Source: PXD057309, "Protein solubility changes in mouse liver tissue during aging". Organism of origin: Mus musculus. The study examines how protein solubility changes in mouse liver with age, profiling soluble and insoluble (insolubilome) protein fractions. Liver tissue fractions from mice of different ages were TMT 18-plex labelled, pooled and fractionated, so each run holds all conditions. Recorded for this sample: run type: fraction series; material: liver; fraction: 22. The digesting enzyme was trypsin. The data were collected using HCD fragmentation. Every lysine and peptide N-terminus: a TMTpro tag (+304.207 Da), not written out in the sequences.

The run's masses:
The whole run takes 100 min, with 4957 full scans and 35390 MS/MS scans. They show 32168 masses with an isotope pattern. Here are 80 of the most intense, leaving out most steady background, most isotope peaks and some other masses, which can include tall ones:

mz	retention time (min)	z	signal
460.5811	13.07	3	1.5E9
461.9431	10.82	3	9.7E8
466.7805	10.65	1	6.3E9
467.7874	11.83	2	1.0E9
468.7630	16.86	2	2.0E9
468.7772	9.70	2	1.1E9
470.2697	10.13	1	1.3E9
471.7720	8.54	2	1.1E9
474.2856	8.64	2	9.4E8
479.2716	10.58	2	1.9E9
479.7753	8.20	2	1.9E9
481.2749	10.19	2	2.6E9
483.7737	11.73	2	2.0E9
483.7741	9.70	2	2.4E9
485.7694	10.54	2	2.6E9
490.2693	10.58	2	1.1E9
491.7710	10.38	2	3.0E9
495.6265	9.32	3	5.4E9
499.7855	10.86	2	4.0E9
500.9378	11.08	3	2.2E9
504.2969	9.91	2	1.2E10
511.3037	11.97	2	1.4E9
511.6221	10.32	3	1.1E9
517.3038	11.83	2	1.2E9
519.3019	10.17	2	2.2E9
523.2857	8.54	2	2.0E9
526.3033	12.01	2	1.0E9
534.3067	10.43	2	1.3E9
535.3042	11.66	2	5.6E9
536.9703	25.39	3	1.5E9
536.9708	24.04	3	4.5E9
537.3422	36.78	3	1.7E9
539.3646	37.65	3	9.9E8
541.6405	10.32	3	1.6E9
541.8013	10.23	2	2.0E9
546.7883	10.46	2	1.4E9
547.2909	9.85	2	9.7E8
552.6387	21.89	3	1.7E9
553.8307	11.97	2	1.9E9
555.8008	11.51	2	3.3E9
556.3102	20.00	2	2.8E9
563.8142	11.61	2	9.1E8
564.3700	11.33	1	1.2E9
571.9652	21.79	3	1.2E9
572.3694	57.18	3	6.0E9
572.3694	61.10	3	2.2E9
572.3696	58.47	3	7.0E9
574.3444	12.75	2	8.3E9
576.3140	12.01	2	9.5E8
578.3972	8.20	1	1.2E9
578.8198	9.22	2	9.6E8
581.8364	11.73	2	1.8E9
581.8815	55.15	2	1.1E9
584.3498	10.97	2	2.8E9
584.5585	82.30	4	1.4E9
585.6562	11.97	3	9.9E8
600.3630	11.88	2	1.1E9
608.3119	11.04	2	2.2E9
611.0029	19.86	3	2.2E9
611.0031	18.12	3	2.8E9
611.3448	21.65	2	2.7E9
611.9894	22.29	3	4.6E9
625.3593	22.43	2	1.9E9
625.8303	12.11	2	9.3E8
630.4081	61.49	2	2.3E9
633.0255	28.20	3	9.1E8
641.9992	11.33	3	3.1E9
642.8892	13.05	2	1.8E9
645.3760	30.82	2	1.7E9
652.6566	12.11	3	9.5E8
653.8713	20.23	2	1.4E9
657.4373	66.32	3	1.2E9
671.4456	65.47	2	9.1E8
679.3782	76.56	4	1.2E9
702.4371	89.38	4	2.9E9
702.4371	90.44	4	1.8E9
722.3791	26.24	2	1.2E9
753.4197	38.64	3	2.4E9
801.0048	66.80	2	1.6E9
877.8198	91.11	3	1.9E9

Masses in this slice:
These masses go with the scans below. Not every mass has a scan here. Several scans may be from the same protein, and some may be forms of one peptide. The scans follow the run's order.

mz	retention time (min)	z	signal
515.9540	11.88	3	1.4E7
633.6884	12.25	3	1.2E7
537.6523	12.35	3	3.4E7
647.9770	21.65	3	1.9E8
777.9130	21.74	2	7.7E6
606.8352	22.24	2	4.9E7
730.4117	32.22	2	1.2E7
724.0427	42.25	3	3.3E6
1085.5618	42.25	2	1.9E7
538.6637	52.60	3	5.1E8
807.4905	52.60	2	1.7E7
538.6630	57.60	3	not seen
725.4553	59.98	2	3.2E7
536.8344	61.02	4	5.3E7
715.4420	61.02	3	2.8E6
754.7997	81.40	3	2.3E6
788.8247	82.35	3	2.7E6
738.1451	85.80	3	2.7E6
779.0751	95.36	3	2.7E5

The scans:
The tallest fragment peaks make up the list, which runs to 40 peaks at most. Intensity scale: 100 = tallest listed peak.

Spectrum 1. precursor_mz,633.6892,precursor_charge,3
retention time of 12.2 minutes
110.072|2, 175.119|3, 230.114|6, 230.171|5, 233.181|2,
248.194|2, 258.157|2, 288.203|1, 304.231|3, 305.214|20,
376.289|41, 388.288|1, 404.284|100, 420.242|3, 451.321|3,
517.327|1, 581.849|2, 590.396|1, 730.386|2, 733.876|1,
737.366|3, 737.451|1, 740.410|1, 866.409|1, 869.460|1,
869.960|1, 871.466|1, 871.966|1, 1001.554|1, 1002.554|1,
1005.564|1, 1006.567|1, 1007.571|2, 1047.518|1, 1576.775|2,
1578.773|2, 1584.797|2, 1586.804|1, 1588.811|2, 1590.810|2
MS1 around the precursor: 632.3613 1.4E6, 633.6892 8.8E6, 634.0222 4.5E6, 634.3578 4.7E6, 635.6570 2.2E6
Fragment annotation:
451.321,y1
517.327,y6^2+
581.849,y7^2+
740.410,y10^2+
420.242,b1
737.366,b4
866.409,b5
590.396,y2-17
305.214,whole tag
Sequence: DTTDEGQQLRK
How sure: strong, 90%
Protein: Translation initiation factor eIF2B subunit epsilon (Eif2b5, Q8CHW4)

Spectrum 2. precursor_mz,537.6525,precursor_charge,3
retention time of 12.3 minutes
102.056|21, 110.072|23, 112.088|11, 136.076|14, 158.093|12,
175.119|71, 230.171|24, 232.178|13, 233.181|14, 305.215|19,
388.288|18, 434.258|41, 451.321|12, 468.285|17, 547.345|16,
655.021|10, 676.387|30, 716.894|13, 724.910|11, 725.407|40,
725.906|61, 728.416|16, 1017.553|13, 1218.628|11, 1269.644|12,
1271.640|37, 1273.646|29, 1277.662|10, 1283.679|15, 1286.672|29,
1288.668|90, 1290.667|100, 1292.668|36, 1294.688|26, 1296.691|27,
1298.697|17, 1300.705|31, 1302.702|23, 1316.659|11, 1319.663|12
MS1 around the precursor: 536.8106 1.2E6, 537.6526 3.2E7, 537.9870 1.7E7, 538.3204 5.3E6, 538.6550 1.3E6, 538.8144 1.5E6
Fragment annotation:
175.119,y1
468.285,y5^2+
434.258,b1
547.345,b2
676.387,b3
158.093,y1-17
102.056,imm E
112.088,imm R-17
305.215,whole tag
Sequence: ELEQEAKR
How sure: very strong, 98%
Protein: Microfibrillar-associated protein 1A (Mfap1a, C0HKD8)

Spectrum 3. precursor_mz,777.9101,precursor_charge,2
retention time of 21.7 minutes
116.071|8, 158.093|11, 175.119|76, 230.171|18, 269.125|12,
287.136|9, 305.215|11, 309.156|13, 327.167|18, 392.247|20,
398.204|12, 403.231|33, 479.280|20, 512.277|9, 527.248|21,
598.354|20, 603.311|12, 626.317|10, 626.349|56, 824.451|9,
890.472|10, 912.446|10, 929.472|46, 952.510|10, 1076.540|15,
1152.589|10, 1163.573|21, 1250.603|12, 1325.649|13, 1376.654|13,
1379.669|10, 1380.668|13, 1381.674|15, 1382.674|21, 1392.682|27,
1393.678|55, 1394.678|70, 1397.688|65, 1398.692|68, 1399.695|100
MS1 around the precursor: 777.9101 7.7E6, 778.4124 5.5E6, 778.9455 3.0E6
Fragment annotation:
175.119,y1
403.231,y3
603.311,y5
929.472,y8
1076.540,y9
1163.573,y10
392.247,b1
479.280,b2
626.349,b3
824.451,b5
952.510,b6
1152.589,b8
158.093,y1-17
287.136,y2-17
912.446,y8-17
598.354,a3
309.156,int(PTQ-18)
327.167,int(PTQ)
398.204,int(PTQA)
527.248,int(PTQAE)
626.317,int(PTQAEV)
305.215,whole tag
Sequence: SSFPTQAEVER
How sure: very strong, 99%
Protein: Zinc fingers and homeoboxes protein 2 (Zhx2, Q8C0C0)

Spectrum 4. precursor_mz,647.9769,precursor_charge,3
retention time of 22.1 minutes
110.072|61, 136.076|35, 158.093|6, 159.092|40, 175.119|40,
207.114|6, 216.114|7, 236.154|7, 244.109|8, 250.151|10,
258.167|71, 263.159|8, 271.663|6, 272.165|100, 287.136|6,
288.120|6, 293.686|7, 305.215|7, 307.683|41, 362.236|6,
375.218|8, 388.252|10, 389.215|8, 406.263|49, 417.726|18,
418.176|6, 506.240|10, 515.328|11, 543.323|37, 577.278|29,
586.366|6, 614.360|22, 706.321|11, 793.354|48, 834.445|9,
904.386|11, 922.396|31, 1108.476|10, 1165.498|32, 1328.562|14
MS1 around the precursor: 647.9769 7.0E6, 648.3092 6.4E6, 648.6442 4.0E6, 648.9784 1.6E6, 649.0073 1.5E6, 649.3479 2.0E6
Fragment annotation:
175.119,y1
506.240,y4
577.278,y5
706.321,y6
793.354,y7
922.396,y8
1108.476,y9
1165.498,y10
1328.562,y11
406.263,b1
543.323,b2
272.165,b2^2+
614.360,b3
307.683,b3^2+
389.215,b4^2+
834.445,b5
417.726,b5^2+
158.093,y1-17
287.136,y2-17
418.176,y3-17
904.386,y8-18
263.159,b2-18^2+
515.328,a2
586.366,a3
216.114,int(GW-28)
244.109,int(GW)
288.120,int(SEA)
110.072,imm H
136.076,imm Y
159.092,imm W
305.215,whole tag
Sequence: THAYGWESEAAMER
How sure: very strong, 99%
Protein: Cysteine desulfurase (Nfs1, Q9Z1J3)

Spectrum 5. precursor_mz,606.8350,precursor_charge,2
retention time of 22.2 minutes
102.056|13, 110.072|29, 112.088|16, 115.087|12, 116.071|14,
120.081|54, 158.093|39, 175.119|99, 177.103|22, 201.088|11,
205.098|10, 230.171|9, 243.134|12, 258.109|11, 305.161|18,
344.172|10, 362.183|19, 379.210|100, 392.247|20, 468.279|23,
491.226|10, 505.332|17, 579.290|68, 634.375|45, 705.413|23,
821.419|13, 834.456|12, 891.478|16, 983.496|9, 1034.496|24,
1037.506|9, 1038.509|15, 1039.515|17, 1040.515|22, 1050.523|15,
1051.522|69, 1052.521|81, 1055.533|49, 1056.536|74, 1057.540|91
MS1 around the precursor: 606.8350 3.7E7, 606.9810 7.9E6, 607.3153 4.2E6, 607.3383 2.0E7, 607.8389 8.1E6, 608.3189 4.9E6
Fragment annotation:
175.119,y1
379.210,y3
579.290,y5
821.419,y7
392.247,b1
505.332,b2
634.375,b3
705.413,b4
834.456,b5
891.478,b6
158.093,y1-17
305.161,y2-17
362.183,y3-17
491.226,y4-17
177.103,int(GF-28)
201.088,int(EA)
205.098,int(GF)
243.134,int(LE)
258.109,int(AEG)
102.056,imm E
112.088,imm R-17
120.081,imm F
Sequence: SLEAEGFR
How sure: very strong, 99%
Protein: Cysteine desulfurase (Nfs1, Q9Z1J3)

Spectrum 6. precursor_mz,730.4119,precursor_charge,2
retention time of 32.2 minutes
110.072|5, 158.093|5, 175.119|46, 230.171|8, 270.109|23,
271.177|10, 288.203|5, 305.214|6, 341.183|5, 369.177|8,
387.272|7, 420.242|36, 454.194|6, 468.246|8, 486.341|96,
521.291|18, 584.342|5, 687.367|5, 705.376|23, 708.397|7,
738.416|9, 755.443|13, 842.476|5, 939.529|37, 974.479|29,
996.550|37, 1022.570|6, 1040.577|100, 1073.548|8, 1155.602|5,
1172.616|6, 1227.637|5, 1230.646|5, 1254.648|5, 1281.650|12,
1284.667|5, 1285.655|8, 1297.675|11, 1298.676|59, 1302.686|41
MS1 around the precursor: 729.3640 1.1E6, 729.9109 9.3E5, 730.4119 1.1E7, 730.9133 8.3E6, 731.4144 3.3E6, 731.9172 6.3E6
Fragment annotation:
175.119,y1
288.203,y2
387.272,y3
486.341,y4
755.443,y7
842.476,y8
939.529,y9
1040.577,y10
420.242,b1
521.291,b2
705.376,b4
974.479,b7
1073.548,b8
1172.616,b9
158.093,y1-17
271.177,y2-17
584.342,y5-17
738.416,y7-17
1022.570,y10-18
687.367,b4-18
270.109,int(PGD)
369.177,int(PGDV)
454.194,int(PSPGD)
468.246,int(PGDVV)
305.214,whole tag
Sequence: DTPSPGDVVLR
How sure: very strong, 99%
Protein: Bridging integrator 2 (Bin2, D3Z6Q9)

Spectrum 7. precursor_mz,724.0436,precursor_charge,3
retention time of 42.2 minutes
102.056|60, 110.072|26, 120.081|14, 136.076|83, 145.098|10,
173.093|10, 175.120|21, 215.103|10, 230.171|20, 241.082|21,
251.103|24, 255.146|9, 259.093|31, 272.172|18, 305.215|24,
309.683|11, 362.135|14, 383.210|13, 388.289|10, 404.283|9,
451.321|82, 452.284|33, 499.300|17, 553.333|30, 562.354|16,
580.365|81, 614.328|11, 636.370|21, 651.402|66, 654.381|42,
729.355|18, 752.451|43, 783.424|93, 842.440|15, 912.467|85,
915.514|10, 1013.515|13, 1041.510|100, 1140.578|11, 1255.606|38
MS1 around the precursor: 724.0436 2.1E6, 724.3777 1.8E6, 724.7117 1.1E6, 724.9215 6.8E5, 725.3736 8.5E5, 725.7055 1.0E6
Fragment annotation:
451.321,y1
580.365,y2
651.402,y3
752.451,y4
915.514,y5
452.284,b1
553.333,b2
654.381,b3
783.424,b4
912.467,b5
1041.510,b6
1140.578,b7
1255.606,b8
562.354,y2-18
1013.515,y6-17
636.370,b3-18
145.098,int(TA-28)
173.093,int(TA)
215.103,int(VD)
241.082,int(EE-18)
259.093,int(EE)
102.056,imm E
120.081,imm F
136.076,imm Y
305.215,whole tag
Sequence: FTTEEEVDYTAEK
How sure: very strong, 99%
Protein: Cysteine desulfurase (Nfs1, Q9Z1J3)

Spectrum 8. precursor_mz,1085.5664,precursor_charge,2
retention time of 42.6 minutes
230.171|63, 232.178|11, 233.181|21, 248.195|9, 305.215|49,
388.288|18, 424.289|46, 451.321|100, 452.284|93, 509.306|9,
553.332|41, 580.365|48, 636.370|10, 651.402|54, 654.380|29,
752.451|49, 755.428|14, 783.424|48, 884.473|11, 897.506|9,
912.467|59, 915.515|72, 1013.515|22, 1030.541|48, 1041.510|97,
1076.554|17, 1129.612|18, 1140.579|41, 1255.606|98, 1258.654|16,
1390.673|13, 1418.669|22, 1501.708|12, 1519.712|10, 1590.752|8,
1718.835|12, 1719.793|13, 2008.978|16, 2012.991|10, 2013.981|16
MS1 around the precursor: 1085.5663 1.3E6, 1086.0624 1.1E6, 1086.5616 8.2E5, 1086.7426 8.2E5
The same neutral mass as scan 7, in a different charge state and at about the same time. The peaks in common include scan 7's b6, b7, b8, y1, y2, y3, y4 and y5.
Fragment annotation:
451.321,y1
580.365,y2
651.402,y3
752.451,y4
915.515,y5
1030.541,y6
1129.612,y7
1258.654,y8
1718.835,y12
452.284,b1
553.332,b2
654.380,b3
783.424,b4
912.467,b5
1041.510,b6
1140.579,b7
1255.606,b8
1418.669,b9
1519.712,b10
1590.752,b11
1719.793,b12
897.506,y5-18
1013.515,y6-17
636.370,b3-18
1501.708,b10-18
424.289,a1
755.428,a4
884.473,a5
1390.673,a9
1076.554,p-18^2+
305.215,whole tag
Sequence: FTTEEEVDYTAEK
How sure: very strong, 99%
Protein: Cysteine desulfurase (Nfs1, Q9Z1J3)

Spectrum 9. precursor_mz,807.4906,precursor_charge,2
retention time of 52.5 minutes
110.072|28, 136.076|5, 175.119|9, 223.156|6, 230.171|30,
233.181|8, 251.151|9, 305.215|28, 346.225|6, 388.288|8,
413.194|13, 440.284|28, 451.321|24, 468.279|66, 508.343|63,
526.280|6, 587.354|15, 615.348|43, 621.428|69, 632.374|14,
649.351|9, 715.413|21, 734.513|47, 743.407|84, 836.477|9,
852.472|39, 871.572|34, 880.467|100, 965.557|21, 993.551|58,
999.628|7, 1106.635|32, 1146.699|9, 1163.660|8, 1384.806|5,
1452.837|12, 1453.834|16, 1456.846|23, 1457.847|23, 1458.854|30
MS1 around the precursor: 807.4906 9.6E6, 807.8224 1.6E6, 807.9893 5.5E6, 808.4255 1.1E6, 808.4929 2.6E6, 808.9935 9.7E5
Fragment annotation:
451.321,y1
508.343,y2
621.428,y3
734.513,y4
871.572,y5
999.628,y6
1146.699,y7
468.279,b1
615.348,b2
743.407,b3
880.467,b4
993.551,b5
1106.635,b6
1163.660,b7
440.284,a1
587.354,a2
715.413,a3
852.472,a4
965.557,a5
223.156,int(HL-28)
251.151,int(HL)
413.194,int(FQH)
526.280,int(FQHL)
110.072,imm H
136.076,imm Y
305.215,whole tag
Sequence: YFQHLLGK
How sure: very strong, 99%
Protein: Hypoxia up-regulated protein 1 (Hyou1, Q9JKR6)

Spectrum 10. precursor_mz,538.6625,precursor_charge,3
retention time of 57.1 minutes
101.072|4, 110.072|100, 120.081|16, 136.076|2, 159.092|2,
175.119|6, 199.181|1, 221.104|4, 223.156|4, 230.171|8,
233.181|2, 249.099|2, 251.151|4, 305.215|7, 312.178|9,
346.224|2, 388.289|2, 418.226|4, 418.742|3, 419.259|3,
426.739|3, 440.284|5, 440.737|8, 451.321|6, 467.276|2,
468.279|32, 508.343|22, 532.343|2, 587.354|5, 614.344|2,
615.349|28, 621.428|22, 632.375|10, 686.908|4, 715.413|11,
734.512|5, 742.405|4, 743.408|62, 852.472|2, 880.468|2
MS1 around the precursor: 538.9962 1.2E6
Same neutral mass as scan 9, at another charge, but 5 min later. Shared peaks include that scan's b1, b2, b3, b4, y1, y2, y3 and y4.
Fragment annotation:
451.321,y1
508.343,y2
621.428,y3
734.512,y4
468.279,b1
615.349,b2
743.408,b3
880.468,b4
440.737,b4^2+
440.284,a1
587.354,a2
715.413,a3
852.472,a4
223.156,int(HL-28)
251.151,int(HL)
101.072,imm Q
110.072,imm H
120.081,imm F
136.076,imm Y
305.215,whole tag
Sequence: YFQHLLGK
How sure: very strong, 99%
Protein: Hypoxia up-regulated protein 1 (Hyou1, Q9JKR6)

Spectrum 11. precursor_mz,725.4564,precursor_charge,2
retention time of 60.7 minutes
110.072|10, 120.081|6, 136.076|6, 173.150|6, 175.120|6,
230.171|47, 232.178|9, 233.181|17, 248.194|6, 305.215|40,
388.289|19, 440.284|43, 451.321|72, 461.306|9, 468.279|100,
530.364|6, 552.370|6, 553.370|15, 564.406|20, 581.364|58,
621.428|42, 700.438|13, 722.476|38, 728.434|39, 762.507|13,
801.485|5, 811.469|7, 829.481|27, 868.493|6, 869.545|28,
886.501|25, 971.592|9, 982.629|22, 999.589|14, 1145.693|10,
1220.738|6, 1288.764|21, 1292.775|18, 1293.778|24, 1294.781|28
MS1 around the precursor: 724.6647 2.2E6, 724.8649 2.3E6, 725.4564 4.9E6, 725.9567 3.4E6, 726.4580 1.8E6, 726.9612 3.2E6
Fragment annotation:
451.321,y1
564.406,y2
621.428,y3
722.476,y4
869.545,y5
982.629,y6
468.279,b1
581.364,b2
728.434,b3
829.481,b4
886.501,b5
999.589,b6
811.469,b4-18
868.493,b5-18
440.284,a1
553.370,a2
700.438,a3
801.485,a4
971.592,a6
120.081,imm F
136.076,imm Y
305.215,whole tag
Sequence: YLFTGLK
How sure: very strong, 99%
Protein: Ubiquitin carboxyl-terminal hydrolase 14 (Usp14, Q9JMA1)

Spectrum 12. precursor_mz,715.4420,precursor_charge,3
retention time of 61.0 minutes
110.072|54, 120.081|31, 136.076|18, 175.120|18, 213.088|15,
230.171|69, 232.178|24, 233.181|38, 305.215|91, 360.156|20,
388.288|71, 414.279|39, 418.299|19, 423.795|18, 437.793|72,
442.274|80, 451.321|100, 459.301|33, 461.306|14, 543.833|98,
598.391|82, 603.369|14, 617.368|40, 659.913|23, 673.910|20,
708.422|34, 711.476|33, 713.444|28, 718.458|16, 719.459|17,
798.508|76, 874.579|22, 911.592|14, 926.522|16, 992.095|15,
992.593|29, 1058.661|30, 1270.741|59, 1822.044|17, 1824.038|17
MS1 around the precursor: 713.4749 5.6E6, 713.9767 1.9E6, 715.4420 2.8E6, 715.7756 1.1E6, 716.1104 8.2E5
Fragment annotation:
451.321,y1
598.391,y2
711.476,y3
798.508,y4
911.592,y5
1058.661,y6
1270.741,y8
442.274,b1
874.579,b2
437.793,b2^2+
543.833,b4^2+
617.368,b5^2+
673.910,b6^2+
708.422,b7-18^2+
414.279,a1
213.088,int(PD)
360.156,int(PDF)
110.072,imm H
120.081,imm F
305.215,whole tag
Sequence: HKPDFISLFK
How sure: very strong, 99%
Protein: MKIAA0225 protein (Nup205, Q6ZQG1)

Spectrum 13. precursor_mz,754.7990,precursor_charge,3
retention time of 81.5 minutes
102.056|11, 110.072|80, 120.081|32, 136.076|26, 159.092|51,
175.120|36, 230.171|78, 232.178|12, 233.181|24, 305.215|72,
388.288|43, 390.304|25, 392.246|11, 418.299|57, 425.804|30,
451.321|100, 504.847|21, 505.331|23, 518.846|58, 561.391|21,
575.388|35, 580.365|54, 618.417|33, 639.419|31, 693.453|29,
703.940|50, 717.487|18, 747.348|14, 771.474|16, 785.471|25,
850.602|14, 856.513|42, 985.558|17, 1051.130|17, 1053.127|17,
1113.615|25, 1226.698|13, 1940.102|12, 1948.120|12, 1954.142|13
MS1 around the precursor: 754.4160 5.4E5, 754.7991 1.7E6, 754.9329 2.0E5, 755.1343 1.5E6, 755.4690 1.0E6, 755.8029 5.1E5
Fragment annotation:
451.321,y1
580.365,y2
693.453,y3
856.513,y4
985.558,y5
1113.615,y6
1226.698,y7
418.299,b1
850.602,b2
425.804,b2^2+
518.846,b3^2+
575.388,b4^2+
639.419,b5^2+
703.940,b6^2+
785.471,b7^2+
390.304,a1
102.056,imm E
136.076,imm Y
159.092,imm W
305.215,whole tag
Sequence: LKWIQEYLEK
How sure: very strong, 99%
Protein: Stromal cell-derived factor 1 (Cxcl12, P40224)

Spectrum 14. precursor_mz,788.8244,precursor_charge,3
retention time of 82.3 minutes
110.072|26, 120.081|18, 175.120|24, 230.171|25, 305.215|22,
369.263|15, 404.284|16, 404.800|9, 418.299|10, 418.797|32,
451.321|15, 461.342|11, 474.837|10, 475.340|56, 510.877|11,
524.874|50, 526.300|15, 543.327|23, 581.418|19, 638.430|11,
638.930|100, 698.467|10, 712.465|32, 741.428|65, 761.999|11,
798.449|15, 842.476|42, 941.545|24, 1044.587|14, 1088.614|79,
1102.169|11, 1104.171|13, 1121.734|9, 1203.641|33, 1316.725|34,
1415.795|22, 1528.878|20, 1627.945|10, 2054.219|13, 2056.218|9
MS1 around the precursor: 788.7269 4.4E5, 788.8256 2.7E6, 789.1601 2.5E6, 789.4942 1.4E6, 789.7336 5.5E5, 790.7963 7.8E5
Fragment annotation:
175.120,y1
543.327,y5
741.428,y7
842.476,y8
941.545,y9
1088.614,y10
1203.641,y11
1316.725,y12
1415.795,y13
1528.878,y14
1627.945,y15
369.263,b1^2+
418.797,b2^2+
475.340,b3^2+
524.874,b4^2+
581.418,b5^2+
638.930,b6^2+
712.465,b7^2+
761.999,b8^2+
526.300,y5-17
120.081,imm F
305.215,whole tag
Sequence: KVLVLDFVTPTPLGTR
How sure: very strong, 99%
Protein: Thioredoxin reductase 1, cytoplasmic (Txnrd1, Q9JMH6)

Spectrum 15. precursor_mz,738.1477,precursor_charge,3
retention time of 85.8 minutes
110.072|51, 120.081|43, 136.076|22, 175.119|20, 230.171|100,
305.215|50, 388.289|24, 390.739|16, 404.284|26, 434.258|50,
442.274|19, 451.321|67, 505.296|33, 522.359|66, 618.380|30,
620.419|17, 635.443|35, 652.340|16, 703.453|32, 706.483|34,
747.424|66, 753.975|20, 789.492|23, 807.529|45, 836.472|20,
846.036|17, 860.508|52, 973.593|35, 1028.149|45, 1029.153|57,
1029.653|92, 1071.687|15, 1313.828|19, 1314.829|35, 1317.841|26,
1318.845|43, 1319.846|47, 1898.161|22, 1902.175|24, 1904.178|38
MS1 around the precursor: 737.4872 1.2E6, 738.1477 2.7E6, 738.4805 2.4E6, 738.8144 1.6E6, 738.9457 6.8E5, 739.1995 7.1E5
Fragment annotation:
451.321,y1
522.359,y2
635.443,y3
706.483,y4
807.529,y5
620.419,y6^2+
434.258,b1
505.296,b2
618.380,b3
747.424,b4
860.508,b5
973.593,b6
703.453,b7^2+
753.975,b8^2+
789.492,b9^2+
846.036,b10^2+
305.215,whole tag
Sequence: EALELLKTAIAK
How sure: very strong, 99%
Protein: Alpha-enolase (Eno1, P17182)

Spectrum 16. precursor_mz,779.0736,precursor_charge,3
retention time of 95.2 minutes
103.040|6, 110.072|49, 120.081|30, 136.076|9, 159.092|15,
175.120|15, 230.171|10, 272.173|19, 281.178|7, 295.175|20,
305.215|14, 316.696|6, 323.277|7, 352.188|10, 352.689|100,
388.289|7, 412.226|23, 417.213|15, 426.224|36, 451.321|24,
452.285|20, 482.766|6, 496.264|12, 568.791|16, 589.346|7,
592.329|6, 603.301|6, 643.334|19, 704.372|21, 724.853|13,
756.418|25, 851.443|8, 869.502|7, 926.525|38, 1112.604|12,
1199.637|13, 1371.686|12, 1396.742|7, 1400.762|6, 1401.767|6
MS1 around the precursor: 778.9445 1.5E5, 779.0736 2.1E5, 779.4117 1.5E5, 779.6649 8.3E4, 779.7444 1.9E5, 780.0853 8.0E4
Fragment annotation:
175.120,y1
272.173,y2
496.264,y4
643.334,y5
756.418,y6
869.502,y7
926.525,y8
1112.604,y9
1199.637,y10
1371.686,y12
452.285,b1
589.346,b2
295.175,b2^2+
704.372,b3
352.689,b3^2+
851.443,b4
426.224,b4^2+
482.766,b5^2+
568.791,b7^2+
603.301,b8-18^2+
724.853,b10-18^2+
110.072,imm H
120.081,imm F
159.092,imm W
305.215,whole tag
Sequence: FHDFLGDSWGILFSHPR
How sure: very strong, 99%
Protein: Peroxiredoxin-6 (Prdx6, Q6A0D0)

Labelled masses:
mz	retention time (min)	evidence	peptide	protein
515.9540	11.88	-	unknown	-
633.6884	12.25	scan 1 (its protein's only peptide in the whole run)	DTTDEGQQLRK	Eif2b5 (rests on one peptide)
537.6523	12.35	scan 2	ELEQEAKR	Mfap1a
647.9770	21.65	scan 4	THAYGWESEAAMER	Nfs1
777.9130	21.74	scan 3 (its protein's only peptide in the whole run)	SSFPTQAEVER	Zhx2 (rests on one peptide)
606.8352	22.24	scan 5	SLEAEGFR	Nfs1
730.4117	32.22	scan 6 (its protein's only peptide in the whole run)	DTPSPGDVVLR	Bin2 (rests on one peptide)
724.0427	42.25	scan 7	FTTEEEVDYTAEK	Nfs1
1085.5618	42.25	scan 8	FTTEEEVDYTAEK	Nfs1
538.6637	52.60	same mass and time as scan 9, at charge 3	YFQHLLGK	Hyou1
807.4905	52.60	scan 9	YFQHLLGK	Hyou1
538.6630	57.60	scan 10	YFQHLLGK	Hyou1
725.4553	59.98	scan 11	YLFTGLK	Usp14
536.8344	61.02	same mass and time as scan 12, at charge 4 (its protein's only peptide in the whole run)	HKPDFISLFK	Nup205 (rests on one peptide)
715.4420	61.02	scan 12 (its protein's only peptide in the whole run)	HKPDFISLFK	Nup205 (rests on one peptide)
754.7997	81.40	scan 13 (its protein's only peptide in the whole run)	LKWIQEYLEK	Cxcl12 (rests on one peptide)
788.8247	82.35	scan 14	KVLVLDFVTPTPLGTR	Txnrd1
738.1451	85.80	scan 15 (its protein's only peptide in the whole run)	EALELLKTAIAK	Eno1 (rests on one peptide)
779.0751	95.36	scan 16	FHDFLGDSWGILFSHPR	Prdx6

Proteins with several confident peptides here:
- Scans 4, 5, 7 and 8: 3 peptides of Cysteine desulfurase (Nfs1, Q9Z1J3). These scans cover residues 94-107, 167-174 and 415-427 of its 459 residues.